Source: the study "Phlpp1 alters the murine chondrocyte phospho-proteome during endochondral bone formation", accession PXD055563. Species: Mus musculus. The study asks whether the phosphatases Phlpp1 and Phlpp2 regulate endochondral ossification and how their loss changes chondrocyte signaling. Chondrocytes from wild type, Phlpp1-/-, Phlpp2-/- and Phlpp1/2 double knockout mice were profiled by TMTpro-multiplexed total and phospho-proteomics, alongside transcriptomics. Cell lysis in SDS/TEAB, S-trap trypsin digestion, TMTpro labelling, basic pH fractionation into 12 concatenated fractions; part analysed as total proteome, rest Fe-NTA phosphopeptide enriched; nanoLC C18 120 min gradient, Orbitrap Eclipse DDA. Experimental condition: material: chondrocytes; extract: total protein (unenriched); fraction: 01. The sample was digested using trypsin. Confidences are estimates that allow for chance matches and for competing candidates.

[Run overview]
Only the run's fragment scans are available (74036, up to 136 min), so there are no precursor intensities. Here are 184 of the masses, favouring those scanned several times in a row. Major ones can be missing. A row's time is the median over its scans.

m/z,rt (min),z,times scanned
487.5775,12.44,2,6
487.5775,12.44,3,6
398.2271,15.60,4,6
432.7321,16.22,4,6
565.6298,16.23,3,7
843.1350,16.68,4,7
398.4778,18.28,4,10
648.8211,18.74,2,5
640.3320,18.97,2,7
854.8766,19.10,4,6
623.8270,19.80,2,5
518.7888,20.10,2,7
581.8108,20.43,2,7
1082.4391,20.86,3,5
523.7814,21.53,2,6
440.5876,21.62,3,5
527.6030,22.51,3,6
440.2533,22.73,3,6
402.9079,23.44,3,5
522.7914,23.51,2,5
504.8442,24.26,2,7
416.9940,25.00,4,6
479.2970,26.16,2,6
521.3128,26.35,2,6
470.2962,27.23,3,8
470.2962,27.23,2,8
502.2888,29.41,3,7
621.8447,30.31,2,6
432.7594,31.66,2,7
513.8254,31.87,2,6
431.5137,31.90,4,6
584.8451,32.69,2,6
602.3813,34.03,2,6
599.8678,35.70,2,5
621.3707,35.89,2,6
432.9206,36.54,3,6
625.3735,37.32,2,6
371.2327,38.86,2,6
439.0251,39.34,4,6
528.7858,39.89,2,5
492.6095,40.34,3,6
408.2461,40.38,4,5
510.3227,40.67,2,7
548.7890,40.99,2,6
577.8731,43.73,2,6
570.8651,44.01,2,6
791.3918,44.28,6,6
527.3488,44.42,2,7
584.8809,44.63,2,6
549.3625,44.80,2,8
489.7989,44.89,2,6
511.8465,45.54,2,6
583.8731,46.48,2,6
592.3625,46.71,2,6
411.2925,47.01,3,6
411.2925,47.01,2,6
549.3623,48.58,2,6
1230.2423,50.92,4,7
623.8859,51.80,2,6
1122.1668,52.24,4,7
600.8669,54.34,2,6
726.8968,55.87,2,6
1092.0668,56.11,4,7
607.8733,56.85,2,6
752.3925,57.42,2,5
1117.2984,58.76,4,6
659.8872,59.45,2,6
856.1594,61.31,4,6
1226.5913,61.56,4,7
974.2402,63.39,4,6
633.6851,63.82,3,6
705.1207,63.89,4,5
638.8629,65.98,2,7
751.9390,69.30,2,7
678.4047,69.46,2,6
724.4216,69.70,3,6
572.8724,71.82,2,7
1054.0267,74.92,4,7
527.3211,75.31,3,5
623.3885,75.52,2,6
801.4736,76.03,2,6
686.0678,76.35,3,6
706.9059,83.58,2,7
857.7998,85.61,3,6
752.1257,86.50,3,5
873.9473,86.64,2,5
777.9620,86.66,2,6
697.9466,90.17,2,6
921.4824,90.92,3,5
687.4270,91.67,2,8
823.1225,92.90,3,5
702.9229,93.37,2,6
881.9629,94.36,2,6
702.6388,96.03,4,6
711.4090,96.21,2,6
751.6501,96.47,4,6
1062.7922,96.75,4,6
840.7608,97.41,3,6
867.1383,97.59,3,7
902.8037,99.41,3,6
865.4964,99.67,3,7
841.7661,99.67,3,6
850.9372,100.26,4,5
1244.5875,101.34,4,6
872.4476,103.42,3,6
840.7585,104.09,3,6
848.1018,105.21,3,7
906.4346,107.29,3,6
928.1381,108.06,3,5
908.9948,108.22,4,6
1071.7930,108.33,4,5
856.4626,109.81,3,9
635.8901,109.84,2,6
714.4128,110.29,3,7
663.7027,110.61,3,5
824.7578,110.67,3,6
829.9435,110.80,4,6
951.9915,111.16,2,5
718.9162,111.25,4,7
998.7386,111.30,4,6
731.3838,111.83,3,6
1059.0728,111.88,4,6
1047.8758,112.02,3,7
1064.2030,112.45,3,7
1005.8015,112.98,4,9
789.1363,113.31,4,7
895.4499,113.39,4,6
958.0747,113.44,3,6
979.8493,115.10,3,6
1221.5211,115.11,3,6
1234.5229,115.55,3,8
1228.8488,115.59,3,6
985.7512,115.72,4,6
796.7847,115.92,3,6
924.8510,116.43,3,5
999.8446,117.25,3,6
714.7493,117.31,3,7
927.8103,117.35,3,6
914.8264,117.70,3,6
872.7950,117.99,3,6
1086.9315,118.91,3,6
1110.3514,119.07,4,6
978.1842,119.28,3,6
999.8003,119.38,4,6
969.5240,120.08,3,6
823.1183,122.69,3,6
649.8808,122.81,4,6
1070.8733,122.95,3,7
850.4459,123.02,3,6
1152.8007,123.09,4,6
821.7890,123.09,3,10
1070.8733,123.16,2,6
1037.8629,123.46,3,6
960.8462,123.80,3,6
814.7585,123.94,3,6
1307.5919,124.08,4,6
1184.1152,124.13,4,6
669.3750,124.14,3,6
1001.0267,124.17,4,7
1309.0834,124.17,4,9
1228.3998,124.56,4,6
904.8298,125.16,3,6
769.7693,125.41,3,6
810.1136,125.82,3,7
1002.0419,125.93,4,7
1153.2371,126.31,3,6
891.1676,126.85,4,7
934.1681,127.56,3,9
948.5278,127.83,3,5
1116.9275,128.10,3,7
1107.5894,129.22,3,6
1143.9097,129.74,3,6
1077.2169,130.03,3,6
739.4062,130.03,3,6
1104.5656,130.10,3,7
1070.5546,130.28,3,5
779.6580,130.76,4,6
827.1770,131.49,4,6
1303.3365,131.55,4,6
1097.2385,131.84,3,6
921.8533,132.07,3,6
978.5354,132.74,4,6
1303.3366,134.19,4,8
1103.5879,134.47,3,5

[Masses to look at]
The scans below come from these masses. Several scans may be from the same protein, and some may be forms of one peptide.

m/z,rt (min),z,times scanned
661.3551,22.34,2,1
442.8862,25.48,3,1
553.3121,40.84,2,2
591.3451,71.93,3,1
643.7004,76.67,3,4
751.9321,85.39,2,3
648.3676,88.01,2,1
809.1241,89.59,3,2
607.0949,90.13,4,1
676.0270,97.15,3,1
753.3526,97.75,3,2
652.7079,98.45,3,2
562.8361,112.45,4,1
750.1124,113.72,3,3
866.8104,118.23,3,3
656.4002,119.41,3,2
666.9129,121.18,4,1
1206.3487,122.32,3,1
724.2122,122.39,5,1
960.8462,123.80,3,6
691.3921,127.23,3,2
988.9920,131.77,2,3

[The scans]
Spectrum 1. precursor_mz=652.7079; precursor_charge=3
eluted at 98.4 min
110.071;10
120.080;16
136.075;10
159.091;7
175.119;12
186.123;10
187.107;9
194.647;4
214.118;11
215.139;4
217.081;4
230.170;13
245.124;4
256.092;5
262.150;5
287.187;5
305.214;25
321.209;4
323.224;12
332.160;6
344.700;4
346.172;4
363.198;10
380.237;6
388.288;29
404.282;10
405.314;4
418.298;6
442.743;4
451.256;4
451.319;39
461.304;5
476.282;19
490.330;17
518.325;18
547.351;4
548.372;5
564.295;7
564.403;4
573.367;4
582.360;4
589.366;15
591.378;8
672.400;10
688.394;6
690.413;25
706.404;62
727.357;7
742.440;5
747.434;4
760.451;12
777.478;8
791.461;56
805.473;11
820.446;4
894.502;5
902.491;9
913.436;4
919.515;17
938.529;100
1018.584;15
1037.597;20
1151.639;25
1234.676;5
Candidate peptides:
1. K(tmtpro)GTDVNVFTTILTSR (confident)
Peak assignments:
- y1, 175.12
- y2, 262.15
- y3, 363.20
- y4, 476.28
- y5, 589.37
- y6, 690.41
- y7, 791.46
- y8, 938.53
- y9, 1037.60
- y10, 1151.64
- b2, 490.33
- b3, 591.38
- b4, 706.40
- b5, 805.47
- b6, 919.52
- b7, 1018.58
- y2-NH3, 245.12
- y3-NH3, 346.17
- y6-H2O, 672.40
- b3-H2O, 573.37
- b3-H2O 2+, 287.19
- b4-H2O, 688.39
- b4-H2O 2+, 344.70
- b6-NH3, 902.49
- b6-H2O 2+, 451.26
- a1, 405.31
- a5, 777.48
- int. VN-CO, 186.12
- int. VN, 214.12
- int. TI, 215.14
- int. TD, 217.08
- imm F, 120.08
- intact tag, 305.21

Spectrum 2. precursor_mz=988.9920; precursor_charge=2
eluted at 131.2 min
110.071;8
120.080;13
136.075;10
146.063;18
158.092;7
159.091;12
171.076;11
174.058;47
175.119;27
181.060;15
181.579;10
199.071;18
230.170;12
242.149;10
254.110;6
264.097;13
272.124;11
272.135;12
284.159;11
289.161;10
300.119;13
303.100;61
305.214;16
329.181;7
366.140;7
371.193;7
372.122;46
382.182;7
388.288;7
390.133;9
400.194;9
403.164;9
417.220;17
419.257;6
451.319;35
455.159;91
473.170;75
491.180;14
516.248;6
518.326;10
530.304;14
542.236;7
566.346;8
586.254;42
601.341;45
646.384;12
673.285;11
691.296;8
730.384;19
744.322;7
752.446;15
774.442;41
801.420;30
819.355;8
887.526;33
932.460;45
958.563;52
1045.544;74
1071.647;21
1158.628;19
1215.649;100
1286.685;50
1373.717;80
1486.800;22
Candidate peptides:
1. (ac)-MESTLSAGIIMAEALQNR (confident)
Peak assignments:
- y1, 175.12
- y2, 289.16
- y3, 417.22
- y4, 530.30
- y5, 601.34
- y6, 730.38
- y7, 801.42
- y8, 932.46
- y10, 1158.63
- y11, 1215.65
- y12, 1286.69
- y13, 1373.72
- y14, 1486.80
- b1, 174.06
- b2, 303.10
- b3, 390.13
- b4, 491.18
- b6, 691.30
- b8, 819.36
- y1-NH3, 158.09
- y2-NH3, 272.14
- y3-NH3, 400.19
- b3-H2O, 372.12
- b4-H2O, 473.17
- b5-H2O, 586.25
- b6-H2O, 673.29
- b7-H2O, 744.32
- a1, 146.06
- int. LQ, 242.15
- int. AEA, 272.12
- int. LSAG, 329.18
- int. MAEA, 403.16

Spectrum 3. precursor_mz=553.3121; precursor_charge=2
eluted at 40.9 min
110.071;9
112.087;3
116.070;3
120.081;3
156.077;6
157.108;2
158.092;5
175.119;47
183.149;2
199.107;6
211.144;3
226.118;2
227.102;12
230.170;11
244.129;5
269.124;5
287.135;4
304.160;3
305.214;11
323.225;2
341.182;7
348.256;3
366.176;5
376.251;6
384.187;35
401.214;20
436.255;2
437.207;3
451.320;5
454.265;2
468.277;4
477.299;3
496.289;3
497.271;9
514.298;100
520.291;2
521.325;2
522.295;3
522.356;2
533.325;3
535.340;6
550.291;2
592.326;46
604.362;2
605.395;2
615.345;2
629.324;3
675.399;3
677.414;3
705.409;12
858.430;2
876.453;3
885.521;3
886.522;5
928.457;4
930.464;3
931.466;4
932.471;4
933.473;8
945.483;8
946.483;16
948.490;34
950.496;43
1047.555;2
Candidate peptides:
1. (tmtpro)-ATDLPER (confident)
Peak assignments:
- y1, 175.12
- y2, 304.16
- y3, 401.21
- y4, 514.30
- y5, 629.32
- b1, 376.25
- b2, 477.30
- b3, 592.33
- b4, 705.41
- y1-H2O, 157.11
- y1-NH3, 158.09
- y2-NH3, 287.14
- y3-NH3, 384.19
- y4-H2O, 496.29
- y4-NH3, 497.27
- a1, 348.26
- a4, 677.41
- int. LP-CO, 183.15
- int. PE-CO, 199.11
- int. LP, 211.14
- int. PE, 227.10
- imm R-NH3, 112.09
- intact tag, 305.21

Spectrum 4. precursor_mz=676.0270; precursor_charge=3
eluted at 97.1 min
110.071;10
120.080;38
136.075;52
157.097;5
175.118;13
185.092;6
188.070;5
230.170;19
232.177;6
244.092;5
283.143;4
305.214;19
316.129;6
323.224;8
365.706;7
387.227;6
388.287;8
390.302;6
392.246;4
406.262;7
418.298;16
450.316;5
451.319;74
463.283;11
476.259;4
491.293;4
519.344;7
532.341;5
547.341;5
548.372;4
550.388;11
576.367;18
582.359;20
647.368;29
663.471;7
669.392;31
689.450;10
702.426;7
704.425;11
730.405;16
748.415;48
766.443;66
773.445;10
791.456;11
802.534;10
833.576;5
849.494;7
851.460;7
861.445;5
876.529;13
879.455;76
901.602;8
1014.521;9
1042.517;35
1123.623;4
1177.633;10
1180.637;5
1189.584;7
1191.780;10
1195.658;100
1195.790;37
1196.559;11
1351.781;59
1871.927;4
Candidate peptides:
1. (tmtpro)-INDTMYFAPSMK(tmtpro) (confident)
Peak assignments:
- y1, 451.32
- y2, 582.36
- y3, 669.39
- y4, 766.44
- b1, 418.30
- b2, 532.34
- b3, 647.37
- b4, 748.42
- b5, 879.46
- b6, 1042.52
- b7, 1189.58
- b4-H2O, 730.41
- b5-H2O, 861.45
- a1, 390.30
- a5, 851.46
- a6, 1014.52
- int. PS-CO, 157.10
- int. PS, 185.09
- imm F, 120.08
- imm Y, 136.08
- intact tag, 305.21

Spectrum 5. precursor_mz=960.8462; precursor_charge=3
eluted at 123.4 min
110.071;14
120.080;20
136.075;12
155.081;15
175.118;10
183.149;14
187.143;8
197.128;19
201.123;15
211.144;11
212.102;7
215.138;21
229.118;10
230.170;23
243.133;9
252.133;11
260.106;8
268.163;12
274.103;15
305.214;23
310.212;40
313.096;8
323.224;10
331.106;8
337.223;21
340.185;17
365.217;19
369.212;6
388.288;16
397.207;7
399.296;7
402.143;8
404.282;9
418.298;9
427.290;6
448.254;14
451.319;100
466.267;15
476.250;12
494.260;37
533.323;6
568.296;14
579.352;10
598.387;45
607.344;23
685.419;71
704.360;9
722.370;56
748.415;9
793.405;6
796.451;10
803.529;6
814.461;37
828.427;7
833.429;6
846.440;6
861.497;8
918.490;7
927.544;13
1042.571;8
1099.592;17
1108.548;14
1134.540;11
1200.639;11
Candidate peptides:
1. LTLVC(cam)STAPGPLELDLTGDLESFK(tmtpro) (probable)
Peak assignments:
- y1, 451.32
- y2, 598.39
- y3, 685.42
- y4, 814.46
- y5, 927.54
- y6, 1042.57
- y7, 1099.59
- y8, 1200.64
- b2, 215.14
- b4, 427.29
- b8, 846.44
- y4-H2O, 796.45
- b2-H2O, 197.13
- b3-H2O, 310.21
- b8-H2O, 828.43
- a2, 187.14
- a4, 399.30
- int. PG, 155.08
- int. PL-CO, 183.15
- int. LD-CO, 201.12
- int. PL, 211.14
- int. LD, 229.12
- int. LE, 243.13
- int. PGP, 252.13
- int. VC(cam), 260.11
- int. GPL, 268.16
- int. TGD, 274.10
- int. PLE, 340.19
- int. PGPL, 365.22
- int. GPLE, 397.21
- int. PGPLE, 494.26
- int. PLELD, 568.30
- int. PGPLEL, 607.34
- imm F, 120.08
- intact tag, 305.21

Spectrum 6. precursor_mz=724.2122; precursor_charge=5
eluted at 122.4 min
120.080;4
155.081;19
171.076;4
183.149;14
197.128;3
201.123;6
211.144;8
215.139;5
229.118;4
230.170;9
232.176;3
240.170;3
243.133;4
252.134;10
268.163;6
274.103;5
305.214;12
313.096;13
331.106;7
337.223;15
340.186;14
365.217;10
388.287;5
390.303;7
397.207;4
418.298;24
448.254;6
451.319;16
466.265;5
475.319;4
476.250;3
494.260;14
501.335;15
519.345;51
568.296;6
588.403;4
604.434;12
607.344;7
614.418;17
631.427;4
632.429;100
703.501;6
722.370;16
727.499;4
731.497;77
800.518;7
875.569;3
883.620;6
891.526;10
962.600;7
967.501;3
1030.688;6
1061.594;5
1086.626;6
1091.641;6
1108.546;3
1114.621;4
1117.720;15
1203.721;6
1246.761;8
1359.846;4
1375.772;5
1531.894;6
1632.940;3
Candidate peptides:
1. (tmtpro)-LTLVC(cam)STAPGPLELDLTGDLESFK(tmtpro)K(tmtpro) (confident)
Peak assignments:
- y1, 451.32
- y2, 883.62
- y3, 1030.69
- y4, 1117.72
- y5, 1246.76
- y6, 1359.85
- y8, 1531.89
- y9, 1632.94
- b1, 418.30
- b2, 519.35
- b3, 632.43
- b4, 731.50
- b5, 891.53
- b2-H2O, 501.34
- b3-H2O, 614.42
- b7-H2O, 1061.59
- a1, 390.30
- a3, 604.43
- a4, 703.50
- int. PG, 155.08
- int. PL-CO, 183.15
- int. TL-H2O, 197.13
- int. LD-CO, 201.12
- int. PL, 211.14
- int. TL, 215.14
- int. LD, 229.12
- int. LE, 243.13
- int. PGP, 252.13
- int. GPL, 268.16
- int. TGD, 274.10
- int. PLE, 340.19
- int. PGPL, 365.22
- int. GPLE, 397.21
- int. PGPLE, 494.26
- int. PLELD, 568.30
- int. PGPLEL, 607.34
- imm F, 120.08
- intact tag, 305.21

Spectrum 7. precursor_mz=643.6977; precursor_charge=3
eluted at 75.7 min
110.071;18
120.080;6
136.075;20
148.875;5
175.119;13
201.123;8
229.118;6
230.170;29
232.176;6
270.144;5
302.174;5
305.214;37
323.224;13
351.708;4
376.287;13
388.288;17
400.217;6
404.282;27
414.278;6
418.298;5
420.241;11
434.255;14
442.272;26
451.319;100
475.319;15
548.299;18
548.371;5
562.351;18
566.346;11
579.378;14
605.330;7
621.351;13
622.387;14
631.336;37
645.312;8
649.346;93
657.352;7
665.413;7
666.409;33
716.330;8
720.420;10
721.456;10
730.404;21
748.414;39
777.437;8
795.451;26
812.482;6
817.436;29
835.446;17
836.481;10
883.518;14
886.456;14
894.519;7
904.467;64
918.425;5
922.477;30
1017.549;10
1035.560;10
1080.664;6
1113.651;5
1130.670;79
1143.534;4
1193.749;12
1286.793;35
Candidate peptides:
1. (tmtpro)-ENTVSSLVESQK(tmtpro) (confident)
Peak assignments:
- y1, 451.32
- y2, 579.38
- y3, 666.41
- y4, 795.45
- y5, 894.52
- b1, 434.26
- b2, 548.30
- b3, 649.35
- b4, 748.41
- b5, 835.45
- b6, 922.48
- b7, 1035.56
- y2-NH3, 562.35
- y4-H2O, 777.44
- b3-H2O, 631.34
- b4-H2O, 730.40
- b5-H2O, 817.44
- b6-H2O, 904.47
- b7-H2O, 1017.55
- a3, 621.35
- a4, 720.42
- int. TV, 201.12
- int. VE, 229.12
- intact tag, 305.21

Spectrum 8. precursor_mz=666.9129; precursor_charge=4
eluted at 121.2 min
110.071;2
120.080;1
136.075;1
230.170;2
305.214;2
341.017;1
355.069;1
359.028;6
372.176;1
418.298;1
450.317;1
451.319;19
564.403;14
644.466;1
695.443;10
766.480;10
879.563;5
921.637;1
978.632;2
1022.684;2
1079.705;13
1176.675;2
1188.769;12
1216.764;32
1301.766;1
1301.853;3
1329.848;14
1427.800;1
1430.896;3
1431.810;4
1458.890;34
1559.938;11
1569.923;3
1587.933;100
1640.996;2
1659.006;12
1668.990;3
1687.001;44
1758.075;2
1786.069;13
Candidate peptides:
1. (tmtpro)-K(tmtpro)ALTGHLEEVVLAMLK(tmtpro) (confident)
Peak assignments:
- y1, 451.32
- y2, 564.40
- y3, 695.44
- y4, 766.48
- y5, 879.56
- y6, 978.63
- b3, 921.64
- b4, 1022.68
- b5, 1079.71
- b6, 1216.76
- b7, 1329.85
- b8, 1458.89
- b9, 1587.93
- b10, 1687.00
- b11, 1786.07
- b9-H2O, 1569.92
- b10-H2O, 1668.99
- a6, 1188.77
- a7, 1301.85
- a8, 1430.90
- a9, 1559.94
- a10, 1659.01
- a11, 1758.08
- int. LEE, 372.18
- imm H, 110.07
- intact tag, 305.21

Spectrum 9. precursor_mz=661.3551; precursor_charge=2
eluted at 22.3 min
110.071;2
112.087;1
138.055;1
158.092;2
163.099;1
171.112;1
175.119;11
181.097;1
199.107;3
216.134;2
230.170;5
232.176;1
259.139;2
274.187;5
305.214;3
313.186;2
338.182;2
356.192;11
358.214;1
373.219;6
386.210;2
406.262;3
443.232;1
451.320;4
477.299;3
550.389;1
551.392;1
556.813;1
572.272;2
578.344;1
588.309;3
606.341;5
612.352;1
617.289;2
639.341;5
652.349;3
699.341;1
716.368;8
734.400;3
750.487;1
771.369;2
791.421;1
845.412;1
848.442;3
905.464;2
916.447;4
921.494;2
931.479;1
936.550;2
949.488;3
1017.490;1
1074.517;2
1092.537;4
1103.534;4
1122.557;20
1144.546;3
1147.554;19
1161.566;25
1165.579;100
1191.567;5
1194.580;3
Candidate peptides:
1. (tmtpro)-TAEQGGTPTR (confident)
Peak assignments:
- y1, 175.12
- y3, 373.22
- y6, 588.31
- y7, 716.37
- y8, 845.41
- y9, 916.45
- b1, 406.26
- b2, 477.30
- b3, 606.34
- b4, 734.40
- b5, 791.42
- b6, 848.44
- b7, 949.49
- y1-NH3, 158.09
- y2-NH3, 259.14
- y3-NH3, 356.19
- y7-NH3, 699.34
- b7-H2O, 931.48
- a3, 578.34
- a7, 921.49
- prec-H2O 2+, 652.35
- imm R-NH3, 112.09
- intact tag, 305.21

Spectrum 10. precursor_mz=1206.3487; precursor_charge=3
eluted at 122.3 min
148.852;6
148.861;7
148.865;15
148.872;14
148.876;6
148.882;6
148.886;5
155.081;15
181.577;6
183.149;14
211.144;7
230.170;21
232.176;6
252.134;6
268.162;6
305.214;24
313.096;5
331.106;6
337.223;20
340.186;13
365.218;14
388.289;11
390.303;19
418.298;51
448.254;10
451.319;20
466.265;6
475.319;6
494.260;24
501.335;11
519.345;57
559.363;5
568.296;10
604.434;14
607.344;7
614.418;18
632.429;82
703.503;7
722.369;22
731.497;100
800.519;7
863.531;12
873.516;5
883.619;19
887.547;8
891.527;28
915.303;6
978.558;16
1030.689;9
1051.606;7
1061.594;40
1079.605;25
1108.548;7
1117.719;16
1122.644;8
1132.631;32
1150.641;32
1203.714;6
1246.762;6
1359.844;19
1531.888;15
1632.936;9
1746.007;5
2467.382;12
Same neutral mass as scan 6, in a different charge state and at about the same time. Shared peaks include that scan's y1, y2, y3, y4, y5, y6, y8 and y9.
Candidate peptides:
1. (tmtpro)-LTLVC(cam)STAPGPLELDLTGDLESFK(tmtpro)K(tmtpro) (confident)
Peak assignments:
- y1, 451.32
- y2, 883.62
- y3, 1030.69
- y4, 1117.72
- y4 2+, 559.36
- y5, 1246.76
- y6, 1359.84
- y8, 1531.89
- y9, 1632.94
- y10 2+, 873.52
- y17, 2467.38
- b1, 418.30
- b2, 519.35
- b3, 632.43
- b4, 731.50
- b5, 891.53
- b6, 978.56
- b7, 1079.61
- b8, 1150.64
- b2-H2O, 501.34
- b3-H2O, 614.42
- b7-H2O, 1061.59
- b8-H2O, 1132.63
- a1, 390.30
- a3, 604.43
- a4, 703.50
- a5, 863.53
- a7, 1051.61
- a8, 1122.64
- int. PG, 155.08
- int. PL-CO, 183.15
- int. PL, 211.14
- int. PGP, 252.13
- int. PLE, 340.19
- int. PGPL, 365.22
- int. PGPLE, 494.26
- int. PLELD, 568.30
- int. PGPLEL, 607.34
- intact tag, 305.21

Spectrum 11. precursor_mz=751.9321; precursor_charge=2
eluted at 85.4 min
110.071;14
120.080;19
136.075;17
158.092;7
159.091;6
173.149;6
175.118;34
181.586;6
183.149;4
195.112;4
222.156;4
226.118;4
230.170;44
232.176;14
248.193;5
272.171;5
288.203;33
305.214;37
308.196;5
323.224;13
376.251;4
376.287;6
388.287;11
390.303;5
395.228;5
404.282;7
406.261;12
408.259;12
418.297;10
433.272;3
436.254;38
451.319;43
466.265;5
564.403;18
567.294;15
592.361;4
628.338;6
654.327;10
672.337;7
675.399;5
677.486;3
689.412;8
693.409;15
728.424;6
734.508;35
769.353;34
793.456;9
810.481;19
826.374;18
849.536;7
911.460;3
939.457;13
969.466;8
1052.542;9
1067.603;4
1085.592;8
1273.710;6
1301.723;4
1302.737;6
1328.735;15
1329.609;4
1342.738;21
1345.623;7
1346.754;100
Candidate peptides:
1. (tmtpro)-MMSN(deam)GILK(tmtpro) (confident)
Peak assignments:
- y1, 451.32
- y2, 564.40
- y3, 677.49
- y4, 734.51
- y5, 849.54
- y7, 1067.60
- b1, 436.25
- b2, 567.29
- b3, 654.33
- b4, 769.35
- b5, 826.37
- b6, 939.46
- b7, 1052.54
- a1, 408.26
- a6, 911.46
- intact tag, 305.21

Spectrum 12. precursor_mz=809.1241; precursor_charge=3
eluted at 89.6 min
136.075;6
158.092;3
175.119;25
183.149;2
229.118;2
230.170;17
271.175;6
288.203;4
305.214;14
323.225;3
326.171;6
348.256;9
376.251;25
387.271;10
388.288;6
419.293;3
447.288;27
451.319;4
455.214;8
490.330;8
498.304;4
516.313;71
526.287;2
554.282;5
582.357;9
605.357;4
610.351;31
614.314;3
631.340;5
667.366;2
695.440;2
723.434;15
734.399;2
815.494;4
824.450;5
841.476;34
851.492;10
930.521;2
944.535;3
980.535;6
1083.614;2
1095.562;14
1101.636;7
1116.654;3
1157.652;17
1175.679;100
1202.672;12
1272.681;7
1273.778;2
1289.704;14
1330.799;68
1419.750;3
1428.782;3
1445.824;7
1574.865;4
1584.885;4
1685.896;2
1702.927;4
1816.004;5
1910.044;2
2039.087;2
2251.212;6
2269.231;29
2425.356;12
Candidate peptides:
1. (tmtpro)-AAYLQEN(deam)GK(tmtpro)PLDEVLR (confident)
Peak assignments:
- y1, 175.12
- y2, 288.20
- y3, 387.27
- y4, 516.31
- y5, 631.34
- y7, 841.48
- y8, 1273.78
- y9, 1330.80
- y10, 1445.82
- y11, 1574.87
- y12, 1702.93
- y13, 1816.00
- b1, 376.25
- b2, 447.29
- b3, 610.35
- b4, 723.43
- b5, 851.49
- b6, 980.54
- b7, 1095.56
- b9, 1584.89
- b12, 1910.04
- b13, 2039.09
- y1-NH3, 158.09
- y2-NH3, 271.18
- y4-H2O, 498.30
- y5-NH3, 614.31
- y7-NH3, 824.45
- y12-NH3, 1685.90
- a1, 348.26
- a2, 419.29
- a3, 582.36
- a4, 695.44
- prec, 2425.36
- int. LD, 229.12
- int. PLD, 326.17
- int. PLDE, 455.21
- int. GK(tmtpro), 490.33
- int. PLDEV, 554.28
- int. N(deam)GK(tmtpro), 605.36
- int. PLDEVL, 667.37
- int. EN(deam)GK(tmtpro), 734.40
- imm Y, 136.08
- intact tag, 305.21

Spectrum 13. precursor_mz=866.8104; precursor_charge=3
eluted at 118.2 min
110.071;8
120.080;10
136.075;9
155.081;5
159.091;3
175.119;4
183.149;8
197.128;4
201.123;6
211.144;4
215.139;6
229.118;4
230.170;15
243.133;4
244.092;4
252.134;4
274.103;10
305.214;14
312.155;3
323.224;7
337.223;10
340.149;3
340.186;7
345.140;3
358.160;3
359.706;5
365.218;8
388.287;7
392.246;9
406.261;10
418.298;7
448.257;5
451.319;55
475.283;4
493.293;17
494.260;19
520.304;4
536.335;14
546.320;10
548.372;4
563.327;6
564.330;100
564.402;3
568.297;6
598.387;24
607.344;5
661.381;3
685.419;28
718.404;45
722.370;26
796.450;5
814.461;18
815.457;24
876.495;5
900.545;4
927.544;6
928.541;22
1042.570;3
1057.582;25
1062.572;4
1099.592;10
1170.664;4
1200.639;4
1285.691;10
Against scan 5, the neutral mass is about 282.11 Da lighter. The peaks in common include scan 5's y1, y2, y3, y4, y5, y6, y7 and y8. Moved by the same mass: scan 5's b8 to 564.33 (b3 here).
Candidate peptides:
1. (tmtpro)-STAPGPLELDLTGDLESFK(tmtpro) (confident)
Peak assignments:
- y1, 451.32
- y2, 598.39
- y3, 685.42
- y4, 814.46
- y5, 927.54
- y6, 1042.57
- y7, 1099.59
- y8, 1200.64
- b1, 392.25
- b2, 493.29
- b3, 564.33
- b4, 661.38
- b5, 718.40
- b6, 815.46
- b7, 928.54
- b8, 1057.58
- b9, 1170.66
- b10, 1285.69
- y4-H2O, 796.45
- b2-H2O, 475.28
- b3-H2O, 546.32
- a3, 536.34
- a7, 900.55
- int. PG, 155.08
- int. PL-CO, 183.15
- int. LT-H2O, 197.13
- int. LD-CO, 201.12
- int. PL, 211.14
- int. LT, 215.14
- int. LD, 229.12
- int. LE, 243.13
- int. PGP, 252.13
- int. TGD, 274.10
- int. ELD-H2O, 340.15
- int. PLE, 340.19
- int. ELD, 358.16
- int. PGPL, 365.22
- int. PGPLE, 494.26
- int. PLELD, 568.30
- int. PGPLEL, 607.34
- imm F, 120.08
- intact tag, 305.21

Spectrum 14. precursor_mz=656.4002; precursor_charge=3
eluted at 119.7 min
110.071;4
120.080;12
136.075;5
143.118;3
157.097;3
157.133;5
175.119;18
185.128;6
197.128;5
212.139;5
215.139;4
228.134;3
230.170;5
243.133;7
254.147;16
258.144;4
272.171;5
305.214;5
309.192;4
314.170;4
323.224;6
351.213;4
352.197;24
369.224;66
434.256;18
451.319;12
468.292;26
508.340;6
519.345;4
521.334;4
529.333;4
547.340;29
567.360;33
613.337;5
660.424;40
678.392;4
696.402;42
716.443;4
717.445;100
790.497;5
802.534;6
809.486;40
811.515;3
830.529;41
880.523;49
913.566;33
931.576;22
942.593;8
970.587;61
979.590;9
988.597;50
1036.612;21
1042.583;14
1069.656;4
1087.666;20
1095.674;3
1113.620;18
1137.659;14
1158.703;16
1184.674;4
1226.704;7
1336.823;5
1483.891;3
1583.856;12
Candidate peptides:
1. (tmtpro)-EILGLTGVALEVVPPR (confident)
Peak assignments:
- y1, 175.12
- y2, 272.17
- y3, 369.22
- y4, 468.29
- y5, 567.36
- y6, 696.40
- y7, 809.49
- y8, 880.52
- y9, 979.59
- y10, 1036.61
- y11, 1137.66
- b1, 434.26
- b2, 547.34
- b3, 660.42
- b4, 717.45
- b5, 830.53
- b6, 931.58
- b7, 988.60
- b8, 1087.67
- b9, 1158.70
- y3-H2O, 351.21
- y3-NH3, 352.20
- y6-H2O, 678.39
- b2-H2O, 529.33
- b6-H2O, 913.57
- b7-H2O, 970.59
- b8-H2O, 1069.66
- a2, 519.35
- a5, 802.53
- int. GV, 157.10
- int. AL-CO, 157.13
- int. AL, 185.13
- int. VP, 197.13
- int. LT, 215.14
- int. GVA, 228.13
- int. LE, 243.13
- int. TGV, 258.14
- int. ALE, 314.17
- intact tag, 305.21

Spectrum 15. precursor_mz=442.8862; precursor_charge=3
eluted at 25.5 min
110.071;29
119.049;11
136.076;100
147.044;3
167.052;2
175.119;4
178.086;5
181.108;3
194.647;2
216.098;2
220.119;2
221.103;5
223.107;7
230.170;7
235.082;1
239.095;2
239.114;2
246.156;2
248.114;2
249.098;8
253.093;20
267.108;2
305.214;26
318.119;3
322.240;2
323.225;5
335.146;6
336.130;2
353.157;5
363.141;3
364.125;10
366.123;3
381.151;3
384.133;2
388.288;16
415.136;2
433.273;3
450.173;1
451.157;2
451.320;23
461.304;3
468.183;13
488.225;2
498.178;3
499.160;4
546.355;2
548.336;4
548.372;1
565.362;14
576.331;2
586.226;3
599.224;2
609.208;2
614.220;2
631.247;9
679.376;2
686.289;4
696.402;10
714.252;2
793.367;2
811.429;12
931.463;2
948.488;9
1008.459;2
Candidate peptides:
1. YSQHDMNK(tmtpro) (confident)
Peak assignments:
- y1, 451.32
- y2, 565.36
- y3, 696.40
- y4, 811.43
- y5, 948.49
- b5, 631.25
- y2-NH3, 548.34
- y3-NH3, 679.38
- y5-NH3, 931.46
- b5-NH3, 614.22
- a2, 223.11
- int. SQ, 216.10
- int. HD, 253.09
- int. SQH-H2O, 335.15
- int. SQH, 353.16
- int. QHD, 381.15
- int. HDM, 384.13
- int. SQHD, 468.18
- int. HDMN, 498.18
- imm H, 110.07
- imm Y, 136.08
- intact tag, 305.21

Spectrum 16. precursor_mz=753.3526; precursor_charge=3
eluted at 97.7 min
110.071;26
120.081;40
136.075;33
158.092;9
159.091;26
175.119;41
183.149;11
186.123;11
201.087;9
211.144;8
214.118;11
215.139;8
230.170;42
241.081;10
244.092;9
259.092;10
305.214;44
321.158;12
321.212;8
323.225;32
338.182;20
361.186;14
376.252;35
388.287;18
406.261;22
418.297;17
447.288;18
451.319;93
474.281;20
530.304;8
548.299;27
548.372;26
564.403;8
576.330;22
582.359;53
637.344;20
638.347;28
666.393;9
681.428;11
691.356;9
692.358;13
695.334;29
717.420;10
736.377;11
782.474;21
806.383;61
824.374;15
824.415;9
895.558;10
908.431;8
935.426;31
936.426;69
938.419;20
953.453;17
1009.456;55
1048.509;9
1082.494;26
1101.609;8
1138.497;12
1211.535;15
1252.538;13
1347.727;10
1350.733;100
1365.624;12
Candidate peptides:
1. (tmtpro)-AAEDDELEEEADWIYR (confident)
Peak assignments:
- y1, 175.12
- y2, 338.18
- y4, 637.34
- b1, 376.25
- b2, 447.29
- b3, 576.33
- b4, 691.36
- b5, 806.38
- b6, 935.43
- b7, 1048.51
- y1-NH3, 158.09
- y2-NH3, 321.16
- imm Y, 136.08
- imm W, 159.09
- intact tag, 305.21

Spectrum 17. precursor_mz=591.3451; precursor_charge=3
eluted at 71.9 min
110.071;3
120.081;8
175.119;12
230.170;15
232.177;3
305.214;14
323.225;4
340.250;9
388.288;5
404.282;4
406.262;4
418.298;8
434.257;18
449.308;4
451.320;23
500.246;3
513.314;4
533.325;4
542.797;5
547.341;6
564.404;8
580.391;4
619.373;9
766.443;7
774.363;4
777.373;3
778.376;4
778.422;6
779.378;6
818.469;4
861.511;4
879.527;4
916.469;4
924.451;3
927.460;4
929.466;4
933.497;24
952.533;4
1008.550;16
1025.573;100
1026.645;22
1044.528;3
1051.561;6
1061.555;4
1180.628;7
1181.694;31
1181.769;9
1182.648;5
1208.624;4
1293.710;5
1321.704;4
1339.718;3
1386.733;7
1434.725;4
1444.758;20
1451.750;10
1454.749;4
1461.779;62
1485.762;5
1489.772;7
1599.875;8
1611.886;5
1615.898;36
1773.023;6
Candidate peptides:
1. (tmtpro)-ELRDDQFLK(tmtpro) (confident)
Peak assignments:
- y1, 451.32
- y2, 564.40
- b1, 434.26
- b2, 547.34
- b4, 818.47
- b5, 933.50
- b6, 1061.56
- b7, 1208.62
- b8, 1321.70
- b5-NH3, 916.47
- b6-NH3, 1044.53
- a1, 406.26
- a7, 1180.63
- a8, 1293.71
- imm F, 120.08
- intact tag, 305.21
Further peaks fit a co-eluting peptide: (tmtpro)-VGASFLQR, charge 2, m/z 591.35; its peaks: y1 175.12, b4 619.37, b5 766.44, y7 778.42, b6 879.53

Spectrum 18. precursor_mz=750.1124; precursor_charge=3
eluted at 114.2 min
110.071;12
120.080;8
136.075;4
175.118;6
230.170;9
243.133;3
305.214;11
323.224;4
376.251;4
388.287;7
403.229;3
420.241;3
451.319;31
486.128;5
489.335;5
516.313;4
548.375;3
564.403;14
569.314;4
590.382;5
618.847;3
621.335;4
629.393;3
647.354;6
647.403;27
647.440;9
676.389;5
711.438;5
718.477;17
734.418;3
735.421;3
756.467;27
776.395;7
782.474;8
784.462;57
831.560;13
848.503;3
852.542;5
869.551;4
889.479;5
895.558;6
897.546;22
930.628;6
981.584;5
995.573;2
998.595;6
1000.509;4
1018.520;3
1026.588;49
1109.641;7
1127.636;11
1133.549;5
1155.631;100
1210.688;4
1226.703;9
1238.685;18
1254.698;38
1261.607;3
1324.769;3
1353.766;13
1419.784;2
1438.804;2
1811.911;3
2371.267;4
Candidate peptides:
1. (tmtpro)-ALTGHLEEVVLAM(ox)LK(tmtpro) (confident)
Peak assignments:
- y1, 451.32
- y2, 564.40
- y3, 711.44
- y4, 782.47
- y5, 895.56
- y9 2+, 676.39
- b1, 376.25
- b2, 489.34
- b3, 590.38
- b4, 647.40
- b5, 784.46
- b6, 897.55
- b7, 1026.59
- b8, 1155.63
- b9, 1254.70
- b10, 1353.77
- y3-CH4SO, 647.44
- y4-CH4SO, 718.48
- y5-CH4SO, 831.56
- y6-CH4SO, 930.63
- b4-H2O, 629.39
- b8-H2O 2+, 569.31
- b9-H2O 2+, 618.85
- a5, 756.47
- a6, 869.55
- a7, 998.60
- a8, 1127.64
- a9, 1226.70
- int. LE, 243.13
- imm H, 110.07
- intact tag, 305.21

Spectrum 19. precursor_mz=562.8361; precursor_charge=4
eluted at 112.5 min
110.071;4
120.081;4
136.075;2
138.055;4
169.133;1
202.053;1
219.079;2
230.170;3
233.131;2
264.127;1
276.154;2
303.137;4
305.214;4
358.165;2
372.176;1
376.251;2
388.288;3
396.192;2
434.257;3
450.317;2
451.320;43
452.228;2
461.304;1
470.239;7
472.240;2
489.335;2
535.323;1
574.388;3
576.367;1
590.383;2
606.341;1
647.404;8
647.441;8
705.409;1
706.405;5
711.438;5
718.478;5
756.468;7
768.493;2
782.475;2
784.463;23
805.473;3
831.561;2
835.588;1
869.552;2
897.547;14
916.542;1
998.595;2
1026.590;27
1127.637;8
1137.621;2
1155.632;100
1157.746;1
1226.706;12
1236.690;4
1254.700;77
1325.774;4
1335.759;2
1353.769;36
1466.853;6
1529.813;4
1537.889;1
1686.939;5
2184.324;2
The same neutral mass as scan 18, in a different charge state, but 2 min earlier. The peaks in common include scan 18's b6, b7, b8, b9, b10, y1, y3 and y4.
Candidate peptides:
1. (tmtpro)-ALTGHLEEVVLAM(ox)LK(tmtpro) (confident)
Peak assignments:
- y1, 451.32
- y3, 711.44
- y4, 782.48
- b1, 376.25
- b2, 489.34
- b3, 590.38
- b4, 647.40
- b5, 784.46
- b6, 897.55
- b7, 1026.59
- b8, 1155.63
- b9, 1254.70
- b10, 1353.77
- b11, 1466.85
- b12, 1537.89
- y3-CH4SO, 647.44
- y4-CH4SO, 718.48
- y5-CH4SO, 831.56
- b8-H2O, 1137.62
- b9-H2O, 1236.69
- b10-H2O, 1335.76
- a5, 756.47
- a6, 869.55
- a7, 998.60
- a8, 1127.64
- a9, 1226.71
- a10, 1325.77
- int. AM(ox), 219.08
- int. LEE, 372.18
- imm H, 110.07
- intact tag, 305.21

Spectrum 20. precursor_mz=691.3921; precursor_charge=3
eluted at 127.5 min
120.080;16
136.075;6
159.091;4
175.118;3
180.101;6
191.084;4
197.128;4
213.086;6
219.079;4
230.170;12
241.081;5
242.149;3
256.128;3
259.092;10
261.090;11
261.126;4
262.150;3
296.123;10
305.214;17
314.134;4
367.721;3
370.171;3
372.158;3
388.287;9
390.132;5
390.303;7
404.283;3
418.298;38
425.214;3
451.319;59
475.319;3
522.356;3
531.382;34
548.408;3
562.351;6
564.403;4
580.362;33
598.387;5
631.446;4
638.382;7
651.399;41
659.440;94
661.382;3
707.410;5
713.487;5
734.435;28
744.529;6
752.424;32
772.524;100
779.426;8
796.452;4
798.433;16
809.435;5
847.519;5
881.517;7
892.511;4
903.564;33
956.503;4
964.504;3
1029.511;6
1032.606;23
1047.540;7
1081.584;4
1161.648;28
Candidate peptides:
1. (tmtpro)-LIQLMEEIM(ox)AEK(tmtpro) (confident)
Peak assignments:
- y1, 451.32
- y2, 580.36
- y3, 651.40
- y4, 798.43
- b1, 418.30
- b2, 531.38
- b3, 659.44
- b4, 772.52
- b5, 903.56
- b6, 1032.61
- b7, 1161.65
- y2-H2O, 562.35
- y4-CH4SO, 734.44
- y5-CH4SO, 847.52
- a1, 390.30
- a3, 631.45
- a4, 744.53
- int. M(ox)A-CO, 191.08
- int. M(ox)A, 219.08
- int. EE-H2O, 241.08
- int. IQ, 242.15
- int. EE, 259.09
- int. ME, 261.09
- int. IM(ox), 261.13
- int. MEE, 390.13
- intact tag, 305.21

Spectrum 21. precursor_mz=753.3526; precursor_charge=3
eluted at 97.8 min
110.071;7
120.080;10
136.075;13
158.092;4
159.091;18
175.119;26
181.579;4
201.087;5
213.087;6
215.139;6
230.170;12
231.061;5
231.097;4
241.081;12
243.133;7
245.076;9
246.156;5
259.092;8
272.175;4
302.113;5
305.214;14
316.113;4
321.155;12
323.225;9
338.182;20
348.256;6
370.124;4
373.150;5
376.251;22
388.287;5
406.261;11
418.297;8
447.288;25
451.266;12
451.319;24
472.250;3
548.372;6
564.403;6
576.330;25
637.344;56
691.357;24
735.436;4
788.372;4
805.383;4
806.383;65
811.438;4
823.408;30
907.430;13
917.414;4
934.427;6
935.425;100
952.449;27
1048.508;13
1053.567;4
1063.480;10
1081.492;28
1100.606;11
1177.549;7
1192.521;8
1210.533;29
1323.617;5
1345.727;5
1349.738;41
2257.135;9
Same precursor as scan 16 and at about the same time. The peaks in common include scan 16's b3, b4, b5, b6, b7, y1, y2 and y4.
Candidate peptides:
1. (tmtpro)-AAEDDELEEEADWIYR (confident)
Peak assignments:
- y1, 175.12
- y2, 338.18
- y3, 451.27
- y4, 637.34
- y6, 823.41
- y7, 952.45
- y8, 1081.49
- y9, 1210.53
- y10, 1323.62
- b1, 376.25
- b2, 447.29
- b3, 576.33
- b4, 691.36
- b5, 806.38
- b6, 935.43
- b7, 1048.51
- b8, 1177.55
- y1-NH3, 158.09
- y2-NH3, 321.16
- y8-H2O, 1063.48
- y9-H2O, 1192.52
- b5-H2O, 788.37
- b6-H2O, 917.41
- a1, 348.26
- a6, 907.43
- int. AE, 201.09
- int. EL-CO, 215.14
- int. DD, 231.06
- int. EE-CO, 231.10
- int. EE-H2O, 241.08
- int. EL, 243.13
- int. ED, 245.08
- int. EE, 259.09
- int. DW, 302.11
- int. AED, 316.11
- int. ADW, 373.15
- imm Y, 136.08
- imm W, 159.09
- intact tag, 305.21

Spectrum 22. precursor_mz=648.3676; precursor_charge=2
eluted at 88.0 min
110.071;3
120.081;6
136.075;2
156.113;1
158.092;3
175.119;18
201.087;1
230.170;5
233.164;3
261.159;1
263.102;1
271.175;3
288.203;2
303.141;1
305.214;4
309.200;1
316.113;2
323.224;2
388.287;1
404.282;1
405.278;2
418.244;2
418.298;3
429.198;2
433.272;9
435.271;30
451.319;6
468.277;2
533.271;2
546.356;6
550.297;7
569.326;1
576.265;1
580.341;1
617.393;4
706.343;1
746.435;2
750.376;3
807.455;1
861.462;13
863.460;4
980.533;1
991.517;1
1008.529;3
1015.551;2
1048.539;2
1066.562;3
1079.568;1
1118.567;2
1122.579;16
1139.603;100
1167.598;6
Candidate peptides:
1. (tmtpro)-QLAEDFLR (confident)
Peak assignments:
- y1, 175.12
- y2, 288.20
- y3, 435.27
- y4, 550.30
- y6, 750.38
- y7, 863.46
- b1, 433.27
- b2, 546.36
- b3, 617.39
- b4, 746.44
- b5, 861.46
- b6, 1008.53
- y1-NH3, 158.09
- y2-NH3, 271.18
- y3-NH3, 418.24
- y4-NH3, 533.27
- a1, 405.28
- a6, 980.53
- int. AE, 201.09
- int. FL-CO, 233.16
- int. FL, 261.16
- int. DF, 263.10
- int. AED, 316.11
- int. LAED, 429.20
- imm F, 120.08
- intact tag, 305.21

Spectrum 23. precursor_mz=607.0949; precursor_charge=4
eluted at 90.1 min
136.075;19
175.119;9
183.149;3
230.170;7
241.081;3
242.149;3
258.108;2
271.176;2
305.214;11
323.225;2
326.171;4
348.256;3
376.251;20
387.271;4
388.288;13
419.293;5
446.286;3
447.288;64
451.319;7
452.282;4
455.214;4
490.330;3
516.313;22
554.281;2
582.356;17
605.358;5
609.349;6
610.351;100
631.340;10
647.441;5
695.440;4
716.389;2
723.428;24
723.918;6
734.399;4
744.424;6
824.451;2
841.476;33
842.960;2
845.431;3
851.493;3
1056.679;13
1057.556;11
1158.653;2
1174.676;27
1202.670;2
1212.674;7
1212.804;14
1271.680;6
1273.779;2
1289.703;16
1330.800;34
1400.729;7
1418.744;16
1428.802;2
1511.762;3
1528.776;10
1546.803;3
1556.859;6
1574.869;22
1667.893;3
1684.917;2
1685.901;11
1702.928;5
The same neutral mass as scan 12, in a different charge state. Shared peaks include that scan's y3, y4, y5, y7, y8, y9, y11 and y12.
Candidate peptides:
1. (tmtpro)-AAYLQEN(deam)GK(tmtpro)PLDEVLR (confident)
Peak assignments:
- y1, 175.12
- y3, 387.27
- y4, 516.31
- y5, 631.34
- y6, 744.42
- y7, 841.48
- y8, 1273.78
- y9, 1330.80
- y11, 1574.87
- y12, 1702.93
- b1, 376.25
- b2, 447.29
- b3, 610.35
- b4, 723.43
- b5, 851.49
- y2-NH3, 271.18
- y7-NH3, 824.45
- y10-NH3, 1428.80
- y11-H2O, 1556.86
- y12-H2O, 1684.92
- y12-NH3, 1685.90
- y12-H2O 2+, 842.96
- a1, 348.26
- a2, 419.29
- a3, 582.36
- a4, 695.44
- int. LQ, 242.15
- int. QE, 258.11
- int. PLD, 326.17
- int. PLDE, 455.21
- int. GK(tmtpro), 490.33
- int. PLDEV, 554.28
- int. N(deam)GK(tmtpro), 605.36
- int. EN(deam)GK(tmtpro), 734.40
- imm Y, 136.08
- intact tag, 305.21

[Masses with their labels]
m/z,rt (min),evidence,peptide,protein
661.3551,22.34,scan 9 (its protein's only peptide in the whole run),(tmtpro)-TAEQGGTPTR,Vps13d (rests on one peptide)
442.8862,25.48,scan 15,YSQHDMNK(tmtpro),Anxa1
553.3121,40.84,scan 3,(tmtpro)-ATDLPER,Supt6h
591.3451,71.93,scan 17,(tmtpro)-ELRDDQFLK(tmtpro),Supt6h
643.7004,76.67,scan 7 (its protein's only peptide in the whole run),(tmtpro)-ENTVSSLVESQK(tmtpro),Kif11 (rests on one peptide)
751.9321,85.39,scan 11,(tmtpro)-MMSN(deam)GILK(tmtpro),Ahcy
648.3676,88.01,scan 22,(tmtpro)-QLAEDFLR,Ddx17
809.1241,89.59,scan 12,(tmtpro)-AAYLQEN(deam)GK(tmtpro)PLDEVLR,Anxa1
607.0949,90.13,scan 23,(tmtpro)-AAYLQEN(deam)GK(tmtpro)PLDEVLR,Anxa1
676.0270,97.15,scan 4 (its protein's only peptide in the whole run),(tmtpro)-INDTMYFAPSMK(tmtpro),Naf1 (rests on one peptide)
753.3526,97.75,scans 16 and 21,(tmtpro)-AAEDDELEEEADWIYR,Supt6h
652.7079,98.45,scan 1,K(tmtpro)GTDVNVFTTILTSR,Anxa1
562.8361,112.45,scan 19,(tmtpro)-ALTGHLEEVVLAM(ox)LK(tmtpro),Anxa1
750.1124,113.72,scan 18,(tmtpro)-ALTGHLEEVVLAM(ox)LK(tmtpro),Anxa1
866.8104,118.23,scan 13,(tmtpro)-STAPGPLELDLTGDLESFK(tmtpro),Arhgdia
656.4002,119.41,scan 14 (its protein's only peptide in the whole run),(tmtpro)-EILGLTGVALEVVPPR,Uncharacterized protein (Q9D927) (rests on one peptide)
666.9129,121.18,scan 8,(tmtpro)-K(tmtpro)ALTGHLEEVVLAMLK(tmtpro),Anxa1
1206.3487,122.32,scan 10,(tmtpro)-LTLVC(cam)STAPGPLELDLTGDLESFK(tmtpro)K(tmtpro),Arhgdia
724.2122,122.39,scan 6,(tmtpro)-LTLVC(cam)STAPGPLELDLTGDLESFK(tmtpro)K(tmtpro),Arhgdia
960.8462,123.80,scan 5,LTLVC(cam)STAPGPLELDLTGDLESFK(tmtpro),Arhgdia
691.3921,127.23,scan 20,(tmtpro)-LIQLMEEIM(ox)AEK(tmtpro),Ddx17
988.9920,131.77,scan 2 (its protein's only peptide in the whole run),(ac)-MESTLSAGIIMAEALQNR,G6pc3 (rests on one peptide)

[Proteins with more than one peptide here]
- Scans 1, 8, 12, 15, 18, 19 and 23: 5 peptides of Annexin A1 (Anxa1, P10107). These scans cover residues 82-113, 214-228 and 243-250 of its 346 residues.
- Scans 3, 16, 17 and 21: 3 peptides of Transcription elongation factor SPT6 (Supt6h, Q62383). These scans cover residues 291-297, 307-322 and 647-655 of its 1726 residues.
- Scans 5, 6, 10 and 13: 3 peptides of Rho GDP-dissociation inhibitor 1 (Arhgdia, Q99PT1). These scans cover residues 75-99 of its 204 residues.
- Scans 20 and 22: 2 peptides of Probable ATP-dependent RNA helicase DDX17 (Ddx17, Q501J6). These scans cover residues 286-293 and 327-338 of its 650 residues.